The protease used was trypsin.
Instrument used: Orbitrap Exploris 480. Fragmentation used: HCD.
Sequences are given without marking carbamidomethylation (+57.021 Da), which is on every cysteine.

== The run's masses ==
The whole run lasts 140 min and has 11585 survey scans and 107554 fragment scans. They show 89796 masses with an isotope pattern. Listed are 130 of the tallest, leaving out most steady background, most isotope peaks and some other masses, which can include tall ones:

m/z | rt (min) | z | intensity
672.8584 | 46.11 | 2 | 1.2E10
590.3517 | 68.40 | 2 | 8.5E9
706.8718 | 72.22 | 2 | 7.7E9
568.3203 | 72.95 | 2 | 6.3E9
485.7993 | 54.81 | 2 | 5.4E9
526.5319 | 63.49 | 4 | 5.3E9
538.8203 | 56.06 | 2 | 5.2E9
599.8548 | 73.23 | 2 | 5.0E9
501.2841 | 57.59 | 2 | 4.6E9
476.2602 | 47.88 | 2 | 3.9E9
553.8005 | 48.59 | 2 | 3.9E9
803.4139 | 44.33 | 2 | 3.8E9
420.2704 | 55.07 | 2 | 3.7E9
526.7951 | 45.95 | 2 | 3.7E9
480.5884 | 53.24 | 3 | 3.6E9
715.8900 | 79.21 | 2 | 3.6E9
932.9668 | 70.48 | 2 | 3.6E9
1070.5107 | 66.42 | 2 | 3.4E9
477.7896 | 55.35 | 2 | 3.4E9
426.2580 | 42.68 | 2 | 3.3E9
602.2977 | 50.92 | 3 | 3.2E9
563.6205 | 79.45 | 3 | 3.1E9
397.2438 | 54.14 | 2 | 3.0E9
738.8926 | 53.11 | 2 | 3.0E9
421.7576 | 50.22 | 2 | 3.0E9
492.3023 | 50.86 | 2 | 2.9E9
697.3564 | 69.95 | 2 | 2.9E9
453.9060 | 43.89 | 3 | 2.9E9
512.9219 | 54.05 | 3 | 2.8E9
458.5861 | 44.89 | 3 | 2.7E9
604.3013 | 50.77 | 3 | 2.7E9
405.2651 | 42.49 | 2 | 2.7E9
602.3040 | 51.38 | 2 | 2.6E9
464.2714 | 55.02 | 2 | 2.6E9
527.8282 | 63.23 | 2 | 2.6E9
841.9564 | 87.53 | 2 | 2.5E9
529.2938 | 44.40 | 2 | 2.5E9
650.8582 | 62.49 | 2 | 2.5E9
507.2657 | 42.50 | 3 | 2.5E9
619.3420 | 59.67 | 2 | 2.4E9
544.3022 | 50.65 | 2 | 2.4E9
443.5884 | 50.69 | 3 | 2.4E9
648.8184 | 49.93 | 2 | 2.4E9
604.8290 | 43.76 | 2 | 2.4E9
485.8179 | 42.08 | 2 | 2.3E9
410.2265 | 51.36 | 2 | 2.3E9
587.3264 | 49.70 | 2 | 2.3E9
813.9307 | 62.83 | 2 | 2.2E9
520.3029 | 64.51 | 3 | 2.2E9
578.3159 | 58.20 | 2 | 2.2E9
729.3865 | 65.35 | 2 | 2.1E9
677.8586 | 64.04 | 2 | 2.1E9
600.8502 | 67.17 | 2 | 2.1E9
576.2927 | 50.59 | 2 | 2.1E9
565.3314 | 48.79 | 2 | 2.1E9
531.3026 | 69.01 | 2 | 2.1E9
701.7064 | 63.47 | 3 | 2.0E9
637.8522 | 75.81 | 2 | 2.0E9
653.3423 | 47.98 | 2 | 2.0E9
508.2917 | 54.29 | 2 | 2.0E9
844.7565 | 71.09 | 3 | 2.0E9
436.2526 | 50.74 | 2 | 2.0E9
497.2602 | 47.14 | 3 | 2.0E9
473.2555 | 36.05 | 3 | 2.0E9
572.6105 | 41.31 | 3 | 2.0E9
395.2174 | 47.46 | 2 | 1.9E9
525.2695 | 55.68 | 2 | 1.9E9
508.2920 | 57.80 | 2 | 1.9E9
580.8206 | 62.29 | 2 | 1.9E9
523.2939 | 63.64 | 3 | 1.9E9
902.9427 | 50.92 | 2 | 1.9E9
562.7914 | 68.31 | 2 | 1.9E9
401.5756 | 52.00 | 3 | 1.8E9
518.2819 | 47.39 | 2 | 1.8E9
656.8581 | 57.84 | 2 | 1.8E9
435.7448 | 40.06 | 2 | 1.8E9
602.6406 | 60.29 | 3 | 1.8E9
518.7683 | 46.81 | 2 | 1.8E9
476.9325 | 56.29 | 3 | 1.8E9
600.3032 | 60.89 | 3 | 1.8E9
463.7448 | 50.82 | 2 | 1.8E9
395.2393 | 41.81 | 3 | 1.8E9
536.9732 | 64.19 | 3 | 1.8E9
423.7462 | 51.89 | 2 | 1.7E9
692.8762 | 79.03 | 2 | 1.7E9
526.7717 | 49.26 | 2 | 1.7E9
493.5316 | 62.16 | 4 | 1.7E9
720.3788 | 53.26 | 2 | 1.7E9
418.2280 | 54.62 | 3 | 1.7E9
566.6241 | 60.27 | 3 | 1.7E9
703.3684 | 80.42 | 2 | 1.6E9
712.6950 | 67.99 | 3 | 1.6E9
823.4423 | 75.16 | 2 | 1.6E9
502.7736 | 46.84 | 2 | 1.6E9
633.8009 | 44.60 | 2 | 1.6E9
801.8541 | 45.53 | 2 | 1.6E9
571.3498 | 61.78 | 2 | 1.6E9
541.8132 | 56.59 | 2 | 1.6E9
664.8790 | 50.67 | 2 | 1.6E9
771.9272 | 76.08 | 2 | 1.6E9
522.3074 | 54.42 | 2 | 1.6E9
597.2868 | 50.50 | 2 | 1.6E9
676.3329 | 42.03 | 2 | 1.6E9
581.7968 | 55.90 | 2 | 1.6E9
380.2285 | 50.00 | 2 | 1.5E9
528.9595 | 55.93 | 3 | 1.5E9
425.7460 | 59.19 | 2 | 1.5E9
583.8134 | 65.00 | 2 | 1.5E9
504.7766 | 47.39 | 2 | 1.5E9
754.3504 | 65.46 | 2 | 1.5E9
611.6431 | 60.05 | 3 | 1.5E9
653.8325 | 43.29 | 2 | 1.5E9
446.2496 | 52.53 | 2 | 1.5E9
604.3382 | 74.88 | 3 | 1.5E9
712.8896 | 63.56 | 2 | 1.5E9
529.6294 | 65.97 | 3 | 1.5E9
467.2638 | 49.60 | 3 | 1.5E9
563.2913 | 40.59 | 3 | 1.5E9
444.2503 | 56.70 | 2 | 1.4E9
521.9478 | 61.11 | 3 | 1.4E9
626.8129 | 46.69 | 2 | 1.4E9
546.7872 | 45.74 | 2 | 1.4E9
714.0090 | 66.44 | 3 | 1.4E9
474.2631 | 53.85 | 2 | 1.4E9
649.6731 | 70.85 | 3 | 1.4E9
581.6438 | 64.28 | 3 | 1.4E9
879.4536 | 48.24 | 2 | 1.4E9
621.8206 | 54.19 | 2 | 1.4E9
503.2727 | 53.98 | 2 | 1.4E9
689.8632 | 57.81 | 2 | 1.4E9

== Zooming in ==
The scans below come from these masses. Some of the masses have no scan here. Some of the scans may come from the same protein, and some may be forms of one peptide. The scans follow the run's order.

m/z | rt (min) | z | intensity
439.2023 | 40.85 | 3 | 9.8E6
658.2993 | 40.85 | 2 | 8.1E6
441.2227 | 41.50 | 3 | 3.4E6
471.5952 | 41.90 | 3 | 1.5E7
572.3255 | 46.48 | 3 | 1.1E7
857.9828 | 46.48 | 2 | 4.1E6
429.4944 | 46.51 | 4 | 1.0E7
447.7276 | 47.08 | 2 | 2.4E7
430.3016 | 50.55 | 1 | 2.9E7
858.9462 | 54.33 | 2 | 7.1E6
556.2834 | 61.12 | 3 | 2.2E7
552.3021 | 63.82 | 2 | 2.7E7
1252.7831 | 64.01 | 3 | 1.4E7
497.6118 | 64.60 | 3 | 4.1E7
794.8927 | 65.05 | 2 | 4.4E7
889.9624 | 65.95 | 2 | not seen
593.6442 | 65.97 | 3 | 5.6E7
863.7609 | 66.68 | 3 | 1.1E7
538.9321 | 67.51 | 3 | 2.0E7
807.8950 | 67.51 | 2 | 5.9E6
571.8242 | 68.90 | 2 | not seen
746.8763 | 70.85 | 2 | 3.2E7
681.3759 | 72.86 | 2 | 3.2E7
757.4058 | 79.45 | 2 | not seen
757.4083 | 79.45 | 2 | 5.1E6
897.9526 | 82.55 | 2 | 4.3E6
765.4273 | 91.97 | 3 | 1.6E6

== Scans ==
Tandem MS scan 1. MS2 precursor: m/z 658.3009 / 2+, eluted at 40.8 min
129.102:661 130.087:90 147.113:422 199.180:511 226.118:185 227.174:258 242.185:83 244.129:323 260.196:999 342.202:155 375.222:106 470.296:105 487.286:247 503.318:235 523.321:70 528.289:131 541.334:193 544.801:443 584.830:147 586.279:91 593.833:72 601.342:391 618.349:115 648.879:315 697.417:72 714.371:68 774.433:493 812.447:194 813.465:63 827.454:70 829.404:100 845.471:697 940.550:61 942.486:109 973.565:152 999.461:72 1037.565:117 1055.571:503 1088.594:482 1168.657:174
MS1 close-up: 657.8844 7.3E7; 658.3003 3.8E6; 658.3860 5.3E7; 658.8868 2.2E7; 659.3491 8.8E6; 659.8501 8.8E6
Candidate: GASTWEDHGDLK
Probability: 0.85
What each peak is:
- y1-H2O, 129.10
- y1-NH3, 130.09
- y1, 147.11
- y2-H2O, 242.19
- y2, 260.20
- y3, 375.22
- y8, 999.46
Apparently also in the isolation window: ILDKAGVDKDLK, charge 2, m/z 657.88; its peaks: b2 227.17, b3 342.20, b4 470.30, y4 503.32, b5 541.33, y5 618.35, y7 774.43, b8 812.45, y8 845.47, b9 940.55, y9 973.57, b10 1055.57, y10 1088.59, b11 1168.66

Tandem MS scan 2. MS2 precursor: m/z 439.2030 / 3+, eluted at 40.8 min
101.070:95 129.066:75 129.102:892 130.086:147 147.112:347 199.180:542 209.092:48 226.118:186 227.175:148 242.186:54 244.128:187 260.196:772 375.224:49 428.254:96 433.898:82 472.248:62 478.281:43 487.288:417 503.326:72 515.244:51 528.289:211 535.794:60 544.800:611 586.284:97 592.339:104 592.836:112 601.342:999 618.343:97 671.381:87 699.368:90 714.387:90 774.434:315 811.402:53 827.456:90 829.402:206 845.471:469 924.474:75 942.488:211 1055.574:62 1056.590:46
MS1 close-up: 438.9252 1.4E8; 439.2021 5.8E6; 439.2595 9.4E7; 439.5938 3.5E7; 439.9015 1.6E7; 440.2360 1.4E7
Same neutral mass as scan 1, at another charge and at about the same time. Recurring here: that scan's y1, y2 and y3.
Candidate: GASTWEDHGDLK
Probability: 0.85
What each peak is:
- a2, 101.07
- b2, 129.07
- y1-H2O, 129.10
- y1-NH3, 130.09
- y1, 147.11
- y2-H2O, 242.19
- y2, 260.20
- y3, 375.22
Apparently also in the isolation window: ILDKAGVDKDLK, charge 3, m/z 438.93; its peaks: b2 227.18, y5 618.34, y7 774.43, y8 845.47, b10 1055.57

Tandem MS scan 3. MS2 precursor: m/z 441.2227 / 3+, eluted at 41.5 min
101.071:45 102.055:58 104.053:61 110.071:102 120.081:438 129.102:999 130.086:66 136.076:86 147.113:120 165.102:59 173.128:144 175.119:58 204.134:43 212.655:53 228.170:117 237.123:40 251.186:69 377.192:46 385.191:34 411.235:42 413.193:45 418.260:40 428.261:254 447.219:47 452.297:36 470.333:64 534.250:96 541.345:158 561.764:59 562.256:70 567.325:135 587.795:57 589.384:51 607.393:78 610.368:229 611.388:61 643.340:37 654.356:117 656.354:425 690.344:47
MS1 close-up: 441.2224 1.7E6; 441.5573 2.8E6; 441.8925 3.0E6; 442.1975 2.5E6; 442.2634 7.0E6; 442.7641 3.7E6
Candidate: FTENHYLAQAK
Probability: 0.60
Not ruled out: LPEARADYQMK (prob. 0.05)
More than one peptide fits the precursor and some of the fragments.
What each peak is for the first candidate:
- imm Q, 101.07
- imm E, 102.06
- imm H, 110.07
- imm F, 120.08
- y1-H2O, 129.10
- y1-NH3, 130.09
- imm Y, 136.08
- y1, 147.11
- y10++, 587.80

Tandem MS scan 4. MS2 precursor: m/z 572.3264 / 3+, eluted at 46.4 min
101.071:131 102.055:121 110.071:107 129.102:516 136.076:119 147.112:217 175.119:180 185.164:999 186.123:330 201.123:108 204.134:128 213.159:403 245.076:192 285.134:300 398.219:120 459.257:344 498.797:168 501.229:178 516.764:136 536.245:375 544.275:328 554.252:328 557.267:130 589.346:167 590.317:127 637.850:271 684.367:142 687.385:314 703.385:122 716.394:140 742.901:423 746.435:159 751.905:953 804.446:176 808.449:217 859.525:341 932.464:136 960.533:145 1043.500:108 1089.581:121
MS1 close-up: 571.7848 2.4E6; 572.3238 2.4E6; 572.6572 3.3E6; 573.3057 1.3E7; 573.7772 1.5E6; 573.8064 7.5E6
Candidate: VIEVGKEGVTIEKEGK
Probability: 0.99
What each peak is:
- imm E, 102.06
- y1-H2O, 129.10
- y1, 147.11
- a2, 185.16
- y2-H2O, 186.12
- internal-VT, 201.12
- y2, 204.13
- b2, 213.16
- b8-NH3++, 398.22
- y5, 590.32
- y12++, 637.85
- y13++, 687.39
- y14-H2O++, 742.90
- y14++, 751.91
- y7, 804.45
- y15++, 808.45
- y9, 960.53
- y10, 1089.58

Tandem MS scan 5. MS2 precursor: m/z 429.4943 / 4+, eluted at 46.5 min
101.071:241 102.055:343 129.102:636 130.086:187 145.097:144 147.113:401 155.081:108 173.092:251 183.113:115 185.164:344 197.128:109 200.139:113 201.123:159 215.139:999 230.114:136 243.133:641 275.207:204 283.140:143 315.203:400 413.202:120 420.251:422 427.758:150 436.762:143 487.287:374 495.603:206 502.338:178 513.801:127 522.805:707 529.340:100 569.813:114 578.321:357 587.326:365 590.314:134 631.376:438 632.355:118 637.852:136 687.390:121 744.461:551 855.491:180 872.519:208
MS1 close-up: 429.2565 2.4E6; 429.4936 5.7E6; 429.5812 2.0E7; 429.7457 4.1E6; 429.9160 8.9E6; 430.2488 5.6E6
Same neutral mass as scan 4, at another charge and at about the same time. Recurring here: that scan's y1, y5, y12++ and y13++.
Candidate: VIEVGKEGVTIEKEGK
Probability: 0.90
What each peak is:
- imm E, 102.06
- y1-H2O, 129.10
- y1-NH3, 130.09
- y1, 147.11
- a2, 185.16
- y5, 590.31
- y12++, 637.85
- y13++, 687.39
Apparently also in the isolation window: LEATQLENIKK, charge 3, m/z 429.58; its peaks: b2 243.13, y2 275.21, y4 502.34, y5 631.38, y6 744.46, y7 872.52

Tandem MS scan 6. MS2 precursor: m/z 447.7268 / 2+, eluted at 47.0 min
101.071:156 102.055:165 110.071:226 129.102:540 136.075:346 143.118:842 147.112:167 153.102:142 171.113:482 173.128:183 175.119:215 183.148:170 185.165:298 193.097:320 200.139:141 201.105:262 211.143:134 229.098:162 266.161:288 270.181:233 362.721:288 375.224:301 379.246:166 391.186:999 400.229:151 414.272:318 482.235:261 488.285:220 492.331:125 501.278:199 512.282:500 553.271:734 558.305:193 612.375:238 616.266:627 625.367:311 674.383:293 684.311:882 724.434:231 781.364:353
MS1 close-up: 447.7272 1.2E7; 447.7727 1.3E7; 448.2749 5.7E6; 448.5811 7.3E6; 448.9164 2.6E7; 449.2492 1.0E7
Candidate: LPMAYSGR
Probability: 0.99
What each peak is:
- imm Y, 136.08
- y1, 175.12
- a2, 183.15
- b2, 211.14
- y7++, 391.19
- y4, 482.24
- y5, 553.27
- y6, 684.31
- y7, 781.36

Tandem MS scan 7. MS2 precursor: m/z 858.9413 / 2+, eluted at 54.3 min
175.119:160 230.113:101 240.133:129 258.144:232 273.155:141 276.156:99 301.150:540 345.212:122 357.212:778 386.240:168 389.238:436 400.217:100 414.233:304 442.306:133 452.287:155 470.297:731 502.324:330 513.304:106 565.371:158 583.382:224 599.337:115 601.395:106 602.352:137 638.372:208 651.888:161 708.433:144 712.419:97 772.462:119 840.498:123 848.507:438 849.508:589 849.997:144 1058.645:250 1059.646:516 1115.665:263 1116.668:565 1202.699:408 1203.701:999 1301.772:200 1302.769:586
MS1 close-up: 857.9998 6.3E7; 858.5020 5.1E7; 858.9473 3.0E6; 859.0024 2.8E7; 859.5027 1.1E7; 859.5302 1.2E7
Candidate: KAIGGVCLNEGCIPTK
Probability: 0.60
What each peak is:
- y3, 345.21
Apparently also in the isolation window: ATGAIVSGPIPLPTHKR, charge 2, m/z 858.00; its peaks: y1 175.12, b3 230.11, b4 301.15, b5 414.23, b6 513.30, y5 638.37, y7 848.51, y9 1058.65, y10 1115.67, y11 1202.70, y12 1301.77

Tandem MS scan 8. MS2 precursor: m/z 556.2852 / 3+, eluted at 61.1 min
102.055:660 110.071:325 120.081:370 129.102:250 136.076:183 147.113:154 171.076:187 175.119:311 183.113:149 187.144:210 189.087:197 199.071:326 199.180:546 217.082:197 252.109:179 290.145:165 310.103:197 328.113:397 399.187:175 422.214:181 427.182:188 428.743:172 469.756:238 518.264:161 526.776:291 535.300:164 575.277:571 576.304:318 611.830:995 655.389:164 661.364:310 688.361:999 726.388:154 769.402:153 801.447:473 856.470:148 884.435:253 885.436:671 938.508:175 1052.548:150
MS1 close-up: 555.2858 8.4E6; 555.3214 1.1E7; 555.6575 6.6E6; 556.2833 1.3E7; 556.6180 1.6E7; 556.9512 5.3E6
Candidate: ESEVAVNHILGVEDR
Probability: 0.99
What each peak is:
- a1, 102.06
- imm H, 110.07
- y1, 175.12
- a2, 189.09
- b2-H2O, 199.07
- b2, 217.08
- internal-NH, 252.11
- y2, 290.15
- b3-H2O, 328.11
- internal-AVNH, 422.21
- b4-H2O, 427.18
- y8++, 469.76
- y9++, 526.78
- y5, 575.28
- y11++, 611.83
- y12++, 661.36
- y6, 688.36
- y14++, 769.40
- y7, 801.45
- y8, 938.51
- y9, 1052.55

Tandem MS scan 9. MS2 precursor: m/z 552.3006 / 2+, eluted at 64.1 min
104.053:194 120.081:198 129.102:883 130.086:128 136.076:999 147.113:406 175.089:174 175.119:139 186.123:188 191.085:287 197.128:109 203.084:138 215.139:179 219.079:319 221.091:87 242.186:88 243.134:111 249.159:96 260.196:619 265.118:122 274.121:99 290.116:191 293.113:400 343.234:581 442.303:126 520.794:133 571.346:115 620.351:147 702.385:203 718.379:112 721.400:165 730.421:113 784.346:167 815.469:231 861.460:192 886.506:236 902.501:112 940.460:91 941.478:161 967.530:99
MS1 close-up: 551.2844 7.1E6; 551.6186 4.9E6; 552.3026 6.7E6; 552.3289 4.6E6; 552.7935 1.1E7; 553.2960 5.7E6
Candidate: LEMVIEELK
Probability: 0.80
What each peak is:
- imm M, 104.05
- y1-H2O, 129.10
- y1-NH3, 130.09
- y1, 147.11
- a2, 215.14
- y2-H2O, 242.19
- b2, 243.13
- y2, 260.20

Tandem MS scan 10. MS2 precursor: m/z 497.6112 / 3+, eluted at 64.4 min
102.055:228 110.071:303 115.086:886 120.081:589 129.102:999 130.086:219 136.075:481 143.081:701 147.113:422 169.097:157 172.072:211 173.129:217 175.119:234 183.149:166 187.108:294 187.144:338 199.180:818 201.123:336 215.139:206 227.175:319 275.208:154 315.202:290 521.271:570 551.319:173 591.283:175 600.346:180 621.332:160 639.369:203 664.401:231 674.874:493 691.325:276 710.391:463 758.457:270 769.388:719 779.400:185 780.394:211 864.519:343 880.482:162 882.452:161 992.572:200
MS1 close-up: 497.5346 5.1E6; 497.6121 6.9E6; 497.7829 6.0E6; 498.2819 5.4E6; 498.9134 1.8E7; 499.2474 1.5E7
Candidate: AAAN(deam)GLQTVLFEKK
Probability: 0.95
What each peak is:
- imm E, 102.06
- a2, 115.09
- imm F, 120.08
- y1-H2O, 129.10
- y1-NH3, 130.09
- b2, 143.08
- y1, 147.11
- y2, 275.21
- y4, 551.32
- y5, 664.40
- y12++, 674.87
- y13++, 710.39
- y7, 864.52
- y8, 992.57

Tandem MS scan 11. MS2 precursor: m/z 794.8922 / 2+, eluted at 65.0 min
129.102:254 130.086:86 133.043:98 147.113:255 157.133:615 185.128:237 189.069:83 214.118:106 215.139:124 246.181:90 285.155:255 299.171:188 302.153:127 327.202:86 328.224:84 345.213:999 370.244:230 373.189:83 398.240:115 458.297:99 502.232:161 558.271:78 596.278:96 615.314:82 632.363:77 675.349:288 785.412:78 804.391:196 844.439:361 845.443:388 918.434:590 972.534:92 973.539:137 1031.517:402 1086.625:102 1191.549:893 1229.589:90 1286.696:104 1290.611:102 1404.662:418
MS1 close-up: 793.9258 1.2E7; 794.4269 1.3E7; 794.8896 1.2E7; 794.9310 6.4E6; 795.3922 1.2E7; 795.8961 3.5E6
Candidate: AIGGVCLNEGCIPTK
Probability: 0.99
What each peak is:
- y1-H2O, 129.10
- y1-NH3, 130.09
- imm C(cam), 133.04
- y1, 147.11
- a2, 157.13
- b2, 185.13
- internal-GGV, 214.12
- b4, 299.17
- y3-H2O, 327.20
- y3, 345.21
- a5, 370.24
- internal-VCL, 373.19
- b5, 398.24
- y4, 458.30
- b6, 558.27
- y10++, 596.28
- y6, 675.35
- y7, 804.39
- y8, 918.43
- y9, 1031.52
- y10, 1191.55
- y11, 1290.61
- y13, 1404.66

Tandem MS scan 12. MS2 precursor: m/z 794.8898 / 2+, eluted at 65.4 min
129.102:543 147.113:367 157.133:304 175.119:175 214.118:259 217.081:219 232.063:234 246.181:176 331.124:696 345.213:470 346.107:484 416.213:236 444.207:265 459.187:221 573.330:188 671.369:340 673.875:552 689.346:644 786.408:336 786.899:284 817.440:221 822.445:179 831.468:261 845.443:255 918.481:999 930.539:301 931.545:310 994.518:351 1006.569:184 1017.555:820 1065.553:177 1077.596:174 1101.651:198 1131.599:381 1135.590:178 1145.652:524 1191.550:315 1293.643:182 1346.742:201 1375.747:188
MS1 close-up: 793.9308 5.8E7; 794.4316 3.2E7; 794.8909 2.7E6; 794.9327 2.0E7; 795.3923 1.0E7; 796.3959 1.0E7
The same precursor as scan 11 and at about the same time. Shared peaks include scan 11's y1, y3 and y10.
Candidate: AIGGVCLNEGCIPTK
Probability: 0.60
What each peak is:
- y1-H2O, 129.10
- y1, 147.11
- a2, 157.13
- y3, 345.21
- y10, 1191.55

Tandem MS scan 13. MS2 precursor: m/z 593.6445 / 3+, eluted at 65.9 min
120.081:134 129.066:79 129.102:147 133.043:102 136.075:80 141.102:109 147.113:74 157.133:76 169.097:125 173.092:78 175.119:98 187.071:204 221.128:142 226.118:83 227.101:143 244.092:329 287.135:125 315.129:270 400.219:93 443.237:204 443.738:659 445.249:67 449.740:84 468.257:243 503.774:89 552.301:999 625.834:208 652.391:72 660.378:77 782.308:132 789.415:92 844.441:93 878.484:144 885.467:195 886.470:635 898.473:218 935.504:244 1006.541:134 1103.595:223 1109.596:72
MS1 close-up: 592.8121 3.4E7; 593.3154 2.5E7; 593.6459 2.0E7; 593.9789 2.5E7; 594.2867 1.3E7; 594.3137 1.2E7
Candidate: AGDAITFPAGPEGAHVIR
Probability: 0.99
What each peak is:
- imm F, 120.08
- b2, 129.07
- internal-PA-CO, 141.10
- internal-PA, 169.10
- y1, 175.12
- internal-DA, 187.07
- internal-PAG, 226.12
- internal-PE, 227.10
- b3, 244.09
- a4, 287.14
- b4, 315.13
- y9++, 468.26
- y10++, 503.77
- y11++, 552.30
- y12++, 625.83
- y6, 652.39
- y8, 878.48
- y9, 935.50
- y10, 1006.54
- y11, 1103.60

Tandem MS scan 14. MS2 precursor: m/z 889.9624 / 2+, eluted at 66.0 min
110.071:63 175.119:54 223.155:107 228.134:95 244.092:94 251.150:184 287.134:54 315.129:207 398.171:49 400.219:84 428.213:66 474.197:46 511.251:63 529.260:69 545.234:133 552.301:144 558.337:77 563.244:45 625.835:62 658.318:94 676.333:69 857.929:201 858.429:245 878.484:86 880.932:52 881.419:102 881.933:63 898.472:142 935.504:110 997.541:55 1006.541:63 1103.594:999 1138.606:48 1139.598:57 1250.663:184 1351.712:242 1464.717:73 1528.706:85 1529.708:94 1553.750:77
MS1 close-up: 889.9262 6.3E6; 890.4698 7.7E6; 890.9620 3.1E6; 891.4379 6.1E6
Same neutral mass as scan 13, in a different charge state and at about the same time. Shared peaks include scan 13's b4, y1, y8, y9, y10, y11, y11++ and y12++.
Candidate: AGDAITFPAGPEGAHVIR
Probability: 0.99
What each peak is:
- imm H, 110.07
- y1, 175.12
- b3, 244.09
- a4, 287.13
- b4, 315.13
- a5, 400.22
- b5, 428.21
- b6-H2O, 511.25
- b6, 529.26
- y11++, 552.30
- y12++, 625.84
- b7-H2O, 658.32
- b7, 676.33
- y8, 878.48
- y9, 935.50
- y10, 1006.54
- y11, 1103.59
- y12, 1250.66
- y13, 1351.71
Apparently also in the isolation window: HLGPDM(ox)DVPAGDIGVGGR, charge 2, m/z 889.93; its peaks: b2 251.15, y6 558.34, y10 898.47, y11 997.54, y16 1528.71

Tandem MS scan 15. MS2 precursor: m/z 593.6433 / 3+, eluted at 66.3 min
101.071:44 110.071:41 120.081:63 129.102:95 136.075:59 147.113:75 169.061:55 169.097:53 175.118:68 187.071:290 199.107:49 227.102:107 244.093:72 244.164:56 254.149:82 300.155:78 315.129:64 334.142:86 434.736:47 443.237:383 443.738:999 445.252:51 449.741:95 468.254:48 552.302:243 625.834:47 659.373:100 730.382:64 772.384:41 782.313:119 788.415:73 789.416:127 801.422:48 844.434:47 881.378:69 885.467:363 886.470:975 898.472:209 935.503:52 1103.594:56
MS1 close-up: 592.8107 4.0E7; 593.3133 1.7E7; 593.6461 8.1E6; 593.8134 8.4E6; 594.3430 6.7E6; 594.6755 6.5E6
The same neutral mass as scan 14, at another charge and at about the same time. Shared peaks include scan 14's b3, b4, y1, y9, y11, y11++ and y12++.
Candidate: AGDAITFPAGPEGAHVIR
Probability: 0.90
What each peak is:
- a2, 101.07
- imm H, 110.07
- imm F, 120.08
- y1, 175.12
- b3, 244.09
- b4, 315.13
- y9++, 468.25
- y11++, 552.30
- y12++, 625.83
- y9, 935.50
- y11, 1103.59
Apparently also in the isolation window: HLGPDM(ox)DVPAGDIGVGGR, charge 3, m/z 593.62; its peaks: y5 445.25, y8 730.38, b7 782.31, y9 801.42, b8 881.38, y10 898.47

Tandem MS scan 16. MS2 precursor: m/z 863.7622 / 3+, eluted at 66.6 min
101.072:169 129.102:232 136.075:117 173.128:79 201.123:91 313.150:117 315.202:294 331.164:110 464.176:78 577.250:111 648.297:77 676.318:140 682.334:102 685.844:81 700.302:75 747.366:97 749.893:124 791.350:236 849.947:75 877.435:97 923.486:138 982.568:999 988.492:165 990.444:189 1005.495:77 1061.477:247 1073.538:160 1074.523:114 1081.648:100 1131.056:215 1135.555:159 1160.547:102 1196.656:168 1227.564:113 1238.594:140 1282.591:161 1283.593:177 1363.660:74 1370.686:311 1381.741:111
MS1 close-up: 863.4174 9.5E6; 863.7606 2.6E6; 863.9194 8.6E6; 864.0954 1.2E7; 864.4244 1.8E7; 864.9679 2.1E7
Candidate: ISQDGNEFTVKPIVAQADVNQCR
Probability: 0.99
What each peak is:
- imm Q, 101.07
- a2, 173.13
- b2, 201.12
- y4, 577.25
- y5, 676.32
- y12++, 685.84
- y13++, 749.89
- y6, 791.35
- y15++, 849.95
- y16++, 923.49
- y8, 990.44
- y9, 1061.48
- y19++, 1073.54
- y20++, 1131.06
- y10, 1160.55
- y22++, 1238.59
- y12, 1370.69
Apparently also in the isolation window: AETHNFPTTVEPFNGASTGTGGEIR, charge 3, m/z 864.08; its peaks: b6 700.30, y9 877.44, y11 1005.50, b11 1227.56, y14 1363.66

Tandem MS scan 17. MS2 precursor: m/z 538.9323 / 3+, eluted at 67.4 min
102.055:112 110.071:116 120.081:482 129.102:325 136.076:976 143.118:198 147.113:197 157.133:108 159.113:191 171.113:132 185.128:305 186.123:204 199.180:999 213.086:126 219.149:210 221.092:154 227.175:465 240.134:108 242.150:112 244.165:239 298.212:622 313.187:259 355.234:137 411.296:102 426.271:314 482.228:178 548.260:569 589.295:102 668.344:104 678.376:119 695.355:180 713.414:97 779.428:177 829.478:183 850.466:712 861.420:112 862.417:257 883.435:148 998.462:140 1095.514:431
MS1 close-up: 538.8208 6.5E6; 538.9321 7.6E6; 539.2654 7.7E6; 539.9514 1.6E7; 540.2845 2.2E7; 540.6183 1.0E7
Candidate: YGISVPDGSAFDMKK
Probability: 0.90
What each peak is:
- imm F, 120.08
- y1-H2O, 129.10
- imm Y, 136.08
- y1, 147.11
- b2, 221.09
- y10++, 548.26
- y5, 668.34
- y8, 883.44
- y9, 998.46
- y10, 1095.51

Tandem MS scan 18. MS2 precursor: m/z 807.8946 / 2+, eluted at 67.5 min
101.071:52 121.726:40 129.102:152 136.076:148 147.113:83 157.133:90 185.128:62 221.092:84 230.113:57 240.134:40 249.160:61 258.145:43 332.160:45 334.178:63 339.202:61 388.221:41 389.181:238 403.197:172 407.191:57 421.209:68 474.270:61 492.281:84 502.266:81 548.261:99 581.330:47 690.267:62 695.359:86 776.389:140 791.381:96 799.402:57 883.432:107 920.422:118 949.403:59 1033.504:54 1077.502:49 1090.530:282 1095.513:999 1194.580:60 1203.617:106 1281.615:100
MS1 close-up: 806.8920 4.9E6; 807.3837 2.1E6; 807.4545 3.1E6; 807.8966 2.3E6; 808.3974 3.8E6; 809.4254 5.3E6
The same neutral mass as scan 17, at another charge and at about the same time. Recurring here: that scan's b2, y1, y8, y10 and y10++.
Candidate: YGISVPDGSAFDMKK
Probability: 0.90
What each peak is:
- y1-H2O, 129.10
- imm Y, 136.08
- y1, 147.11
- b2, 221.09
- internal-GIS-H2O, 240.13
- internal-GIS, 258.15
- b3, 334.18
- b4-H2O, 403.20
- b4, 421.21
- b5-H2O, 502.27
- y10++, 548.26
- y8, 883.43
- y10-H2O, 1077.50
- y10, 1095.51
- y11, 1194.58
- y12, 1281.62

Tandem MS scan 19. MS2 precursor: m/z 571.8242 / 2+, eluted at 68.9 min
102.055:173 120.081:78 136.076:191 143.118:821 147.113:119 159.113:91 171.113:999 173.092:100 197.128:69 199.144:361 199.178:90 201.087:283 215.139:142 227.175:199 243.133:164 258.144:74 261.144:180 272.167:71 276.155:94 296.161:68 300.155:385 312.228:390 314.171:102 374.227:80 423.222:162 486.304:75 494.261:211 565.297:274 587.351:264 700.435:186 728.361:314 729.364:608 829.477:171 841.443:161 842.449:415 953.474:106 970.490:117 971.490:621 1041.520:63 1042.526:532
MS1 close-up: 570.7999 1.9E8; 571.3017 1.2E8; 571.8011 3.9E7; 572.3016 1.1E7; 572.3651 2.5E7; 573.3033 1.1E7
Candidate: EALEITTLPR
Probability: 0.99
What each peak is:
- a1, 102.06
- a2, 173.09
- b2, 201.09
- b3-H2O, 296.16
- b3, 314.17
- y4, 486.30
- y5, 587.35
- y6, 700.44
- y7, 829.48
Apparently also in the isolation window: VAELYAAFEK, charge 2, m/z 570.80; its peaks: y1 147.11, b2 171.11, y2 276.16, b3 300.16, y3 423.22, y4 494.26, y5 565.30, y6 728.36, y7 841.44, y8 970.49, y9 1041.52

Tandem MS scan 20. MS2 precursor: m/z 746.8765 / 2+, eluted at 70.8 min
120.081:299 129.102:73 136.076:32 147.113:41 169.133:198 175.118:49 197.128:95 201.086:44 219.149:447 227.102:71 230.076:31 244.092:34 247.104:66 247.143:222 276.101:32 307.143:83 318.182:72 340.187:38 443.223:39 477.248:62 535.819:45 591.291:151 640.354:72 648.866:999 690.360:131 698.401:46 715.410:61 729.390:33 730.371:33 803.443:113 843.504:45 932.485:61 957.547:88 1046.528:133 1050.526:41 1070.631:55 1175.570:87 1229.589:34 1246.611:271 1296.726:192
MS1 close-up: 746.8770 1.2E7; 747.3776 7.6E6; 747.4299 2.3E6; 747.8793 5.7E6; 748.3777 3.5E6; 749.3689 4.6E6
Candidate: FVAENELVNGLCK
Probability: 0.99
What each peak is:
- imm F, 120.08
- y1-H2O, 129.10
- y1, 147.11
- internal-AE, 201.09
- a2, 219.15
- internal-EN, 244.09
- b2, 247.14
- y2, 307.14
- b3, 318.18
- y4, 477.25
- y5, 591.29
- y6, 690.36
- y7, 803.44
- y8, 932.49
- y9, 1046.53
- y10, 1175.57
- y11-NH3, 1229.59
- y11, 1246.61

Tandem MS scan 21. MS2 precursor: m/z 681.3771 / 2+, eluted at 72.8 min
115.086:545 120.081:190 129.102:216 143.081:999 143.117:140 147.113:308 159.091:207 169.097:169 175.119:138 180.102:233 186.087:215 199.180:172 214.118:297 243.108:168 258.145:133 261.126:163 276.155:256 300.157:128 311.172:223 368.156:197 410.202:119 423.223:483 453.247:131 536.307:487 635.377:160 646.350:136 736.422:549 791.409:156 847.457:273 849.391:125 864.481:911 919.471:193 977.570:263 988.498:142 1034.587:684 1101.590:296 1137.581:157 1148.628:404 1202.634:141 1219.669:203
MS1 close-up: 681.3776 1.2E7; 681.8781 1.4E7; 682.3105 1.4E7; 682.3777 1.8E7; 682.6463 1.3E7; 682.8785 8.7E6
Candidate: AAANGLQTVLFEK
Probability: 0.99
What each peak is:
- a2, 115.09
- imm F, 120.08
- y1-H2O, 129.10
- b2, 143.08
- y1, 147.11
- internal-AN, 186.09
- b3, 214.12
- internal-ANG, 243.11
- y2-H2O, 258.15
- y2, 276.16
- b5-NH3, 368.16
- y3, 423.22
- y4, 536.31
- y5, 635.38
- y6, 736.42
- y7-NH3, 847.46
- y7, 864.48
- y8, 977.57
- y9, 1034.59
- y10, 1148.63
- y11-NH3, 1202.63
- y11, 1219.67

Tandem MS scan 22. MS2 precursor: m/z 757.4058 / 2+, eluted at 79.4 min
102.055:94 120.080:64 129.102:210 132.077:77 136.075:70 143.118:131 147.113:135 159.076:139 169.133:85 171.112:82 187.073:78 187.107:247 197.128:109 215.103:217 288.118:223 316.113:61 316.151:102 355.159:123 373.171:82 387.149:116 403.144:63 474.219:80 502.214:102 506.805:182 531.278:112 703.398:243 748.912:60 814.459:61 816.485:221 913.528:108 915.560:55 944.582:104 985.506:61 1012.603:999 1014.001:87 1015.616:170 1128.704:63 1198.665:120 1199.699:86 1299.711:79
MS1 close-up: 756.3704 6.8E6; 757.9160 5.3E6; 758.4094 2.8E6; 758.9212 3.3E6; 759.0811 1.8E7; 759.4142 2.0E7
Candidate: DVTGEPVIGASVLEK
Probability: 0.99
What each peak is:
- imm E, 102.06
- y1-H2O, 129.10
- internal-IG-CO, 143.12
- y1, 147.11
- internal-TG, 159.08
- internal-PV-CO, 169.13
- internal-IG, 171.11
- a2, 187.11
- internal-PV, 197.13
- b2, 215.10
- internal-TGE, 288.12
- b3, 316.15
- b4-H2O, 355.16
- b4, 373.17
- a5, 474.22
- b5, 502.21
- y10++, 506.81
- y7, 703.40
- y8, 816.49
- y10, 1012.60
- y12, 1198.67
- y13, 1299.71
Apparently also in the isolation window: DAEALAAKLEGVSLK, charge 2, m/z 757.92; its peaks: b2 187.07, b3 316.11, b4 387.15, y9 944.58, y10 1015.62, y11 1128.70

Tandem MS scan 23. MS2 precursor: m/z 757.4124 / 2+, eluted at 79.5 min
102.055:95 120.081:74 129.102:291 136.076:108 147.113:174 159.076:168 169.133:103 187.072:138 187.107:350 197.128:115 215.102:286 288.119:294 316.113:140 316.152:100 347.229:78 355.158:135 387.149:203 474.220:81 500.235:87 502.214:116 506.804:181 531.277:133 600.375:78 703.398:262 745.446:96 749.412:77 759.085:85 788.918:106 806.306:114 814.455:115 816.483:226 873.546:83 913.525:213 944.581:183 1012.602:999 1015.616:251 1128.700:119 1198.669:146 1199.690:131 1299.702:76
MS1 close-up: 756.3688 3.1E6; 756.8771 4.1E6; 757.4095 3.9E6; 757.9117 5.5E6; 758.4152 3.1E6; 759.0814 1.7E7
The same precursor as scan 22 and at about the same time. Shared peaks include scan 22's b3, b5, y1, y7, y8, y10, y10++ and y12.
Candidate: DVTGEPVIGASVLEK
Probability: 0.90
What each peak is:
- imm E, 102.06
- y1-H2O, 129.10
- y1, 147.11
- internal-TG, 159.08
- internal-PV-CO, 169.13
- a2, 187.11
- internal-PV, 197.13
- b2, 215.10
- internal-TGE, 288.12
- b3, 316.15
- b4-H2O, 355.16
- a5, 474.22
- b5, 502.21
- y10++, 506.80
- y7, 703.40
- y8, 816.48
- y10, 1012.60
- y12, 1198.67
Apparently also in the isolation window: DAEALAAKLEGVSLK, charge 2, m/z 757.92; its peaks: b2 187.07, b3 316.11, y3 347.23, b4 387.15, b5 500.24, y7 745.45, y9 944.58, y10 1015.62, y11 1128.70

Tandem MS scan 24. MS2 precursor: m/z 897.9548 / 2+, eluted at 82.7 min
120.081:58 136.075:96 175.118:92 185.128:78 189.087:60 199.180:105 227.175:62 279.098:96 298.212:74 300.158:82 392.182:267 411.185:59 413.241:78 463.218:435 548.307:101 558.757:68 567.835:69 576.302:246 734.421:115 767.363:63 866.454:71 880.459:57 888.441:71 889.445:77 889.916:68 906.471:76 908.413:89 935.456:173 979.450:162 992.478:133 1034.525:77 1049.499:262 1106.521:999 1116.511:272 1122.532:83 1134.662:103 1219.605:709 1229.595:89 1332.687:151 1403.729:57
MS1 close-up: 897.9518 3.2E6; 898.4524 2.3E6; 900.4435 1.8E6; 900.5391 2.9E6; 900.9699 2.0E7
Candidate: YDIAIIGGGPAGYTAAER
Probability: 0.99
What each peak is:
- imm Y, 136.08
- y1, 175.12
- internal-IA, 185.13
- internal-II-CO, 199.18
- internal-II, 227.18
- b2, 279.10
- internal-IAI, 298.21
- b3, 392.18
- internal-DIAI, 413.24
- b4, 463.22
- a5, 548.31
- b5, 576.30
- y7, 767.36
- parent-NH3++, 889.45
- y9, 935.46
- y10, 992.48
- y11, 1049.50
- y12, 1106.52
- y13, 1219.61
- y14, 1332.69
- y15, 1403.73

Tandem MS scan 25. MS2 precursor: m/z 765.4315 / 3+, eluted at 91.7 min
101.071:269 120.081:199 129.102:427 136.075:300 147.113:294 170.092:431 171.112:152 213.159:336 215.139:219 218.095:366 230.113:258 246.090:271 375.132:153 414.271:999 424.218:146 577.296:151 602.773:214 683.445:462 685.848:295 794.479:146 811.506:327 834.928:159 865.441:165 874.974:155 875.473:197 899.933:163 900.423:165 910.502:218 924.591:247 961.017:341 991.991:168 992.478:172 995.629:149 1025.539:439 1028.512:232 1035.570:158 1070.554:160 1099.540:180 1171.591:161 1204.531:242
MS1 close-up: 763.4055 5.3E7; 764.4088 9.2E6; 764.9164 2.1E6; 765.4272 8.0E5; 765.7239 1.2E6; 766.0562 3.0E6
Candidate: EIESRPVTSATQALQGLVPGLK
Probability: 0.90
What each peak is:
- imm Q, 101.07
- y1-H2O, 129.10
- y1, 147.11
- a2, 215.14
- y4, 414.27
- b11-H2O++, 577.30
- y7, 683.45
- b13++, 685.85
- y8-NH3, 794.48
- y8, 811.51
- b16++, 834.93
- y9, 924.59
- y10, 995.63
- b10, 1070.55
- b11, 1171.59

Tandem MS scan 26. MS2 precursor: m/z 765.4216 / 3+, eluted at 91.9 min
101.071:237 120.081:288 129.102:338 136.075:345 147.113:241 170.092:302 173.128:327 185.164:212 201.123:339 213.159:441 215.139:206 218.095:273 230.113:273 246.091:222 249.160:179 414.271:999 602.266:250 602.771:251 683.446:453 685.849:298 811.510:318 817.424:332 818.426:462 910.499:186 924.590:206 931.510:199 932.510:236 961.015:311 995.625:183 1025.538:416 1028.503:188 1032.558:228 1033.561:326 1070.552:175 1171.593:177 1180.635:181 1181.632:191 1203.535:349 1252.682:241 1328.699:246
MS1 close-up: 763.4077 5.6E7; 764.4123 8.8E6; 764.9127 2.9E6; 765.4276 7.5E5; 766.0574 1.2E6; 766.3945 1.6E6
Same precursor as scan 25 and at about the same time. Recurring here: that scan's b11, b13++, y1, y4, y7, y8, y9 and y10.
Candidate: EIESRPVTSATQALQGLVPGLK
Probability: 0.90
What each peak is:
- imm Q, 101.07
- y1-H2O, 129.10
- y1, 147.11
- a2, 215.14
- y4, 414.27
- y7, 683.45
- b13++, 685.85
- y8, 811.51
- y9, 924.59
- y10, 995.63
- b10, 1070.55
- b11, 1171.59

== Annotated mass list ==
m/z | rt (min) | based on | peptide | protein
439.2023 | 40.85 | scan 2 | GASTWEDHGDLK | TonB-dependent receptor (A0A3E4KZL2)
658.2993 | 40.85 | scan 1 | GASTWEDHGDLK | TonB-dependent receptor (A0A3E4KZL2)
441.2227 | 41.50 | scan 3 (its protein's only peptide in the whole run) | FTENHYLAQAK (uncertain) | pglJ, if the peptide is right (rests on one peptide)
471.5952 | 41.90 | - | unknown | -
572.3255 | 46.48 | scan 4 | VIEVGKEGVTIEKEGK | lpd
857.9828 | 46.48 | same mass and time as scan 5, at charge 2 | VIEVGKEGVTIEKEGK | lpd
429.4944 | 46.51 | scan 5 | VIEVGKEGVTIEKEGK | lpd
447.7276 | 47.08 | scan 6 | LPMAYSGR | lpd
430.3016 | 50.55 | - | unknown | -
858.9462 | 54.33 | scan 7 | KAIGGVCLNEGCIPTK (uncertain) | lpd, if the peptide is right
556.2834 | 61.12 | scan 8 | ESEVAVNHILGVEDR | lpd
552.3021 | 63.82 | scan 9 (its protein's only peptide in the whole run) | LEMVIEELK (uncertain) | Phage protein (A0AAW4ZGK7), if the peptide is right (rests on one peptide)
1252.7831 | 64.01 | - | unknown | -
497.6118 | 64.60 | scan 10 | AAAN(deam)GLQTVLFEKK | lpd
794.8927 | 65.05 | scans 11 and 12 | AIGGVCLNEGCIPTK | lpd
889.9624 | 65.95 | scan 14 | AGDAITFPAGPEGAHVIR | Cupin domain-containing protein (A0A3E4IF08)
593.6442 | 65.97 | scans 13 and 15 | AGDAITFPAGPEGAHVIR | Cupin domain-containing protein (A0A3E4IF08)
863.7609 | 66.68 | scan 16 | ISQDGNEFTVKPIVAQADVNQCR | Cupin domain-containing protein (A0A3E4IF08)
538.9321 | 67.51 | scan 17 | YGISVPDGSAFDMKK | lpd
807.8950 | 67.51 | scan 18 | YGISVPDGSAFDMKK | lpd
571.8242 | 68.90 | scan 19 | EALEITTLPR | lpd
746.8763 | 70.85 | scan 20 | FVAENELVNGLCK | lpd
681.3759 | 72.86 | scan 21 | AAANGLQTVLFEK | lpd
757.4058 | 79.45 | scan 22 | DVTGEPVIGASVLEK | TonB-dependent receptor (A0A3E4KZL2)
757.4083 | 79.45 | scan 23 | DVTGEPVIGASVLEK | TonB-dependent receptor (A0A3E4KZL2)
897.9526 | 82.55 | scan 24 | YDIAIIGGGPAGYTAAER | lpd
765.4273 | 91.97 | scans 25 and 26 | EIESRPVTSATQALQGLVPGLK | TonB-dependent receptor (A0A3E4KZL2)

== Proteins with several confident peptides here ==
- Scans 1, 2, 22, 23, 25 and 26: 3 peptides of TonB-dependent receptor (DWX27_15830, A0A3E4KZL2, Bacteroides intestinalis). These scans cover residues 54-68, 150-171 and 896-907 of its 1096 residues.
- Scans 4, 5, 6, 8, 10, 11, 17, 18, 19, 20, 21 and 24: 10 peptides of Dihydrolipoyl dehydrogenase (lpd, A0A6N2QZU5, Bacteroides intestinalis). These scans cover residues 3-49, 67-81, 163-172, 235-250, 318-332 and 370-390 of its 449 residues. Scans 7 and 12 may belong here too.
- Scans 13, 14, 15 and 16: 2 peptides of Cupin domain-containing protein (DWX27_11605, A0A3E4IF08, Bacteroides intestinalis). These scans cover residues 17-39 and 84-101 of its 145 residues.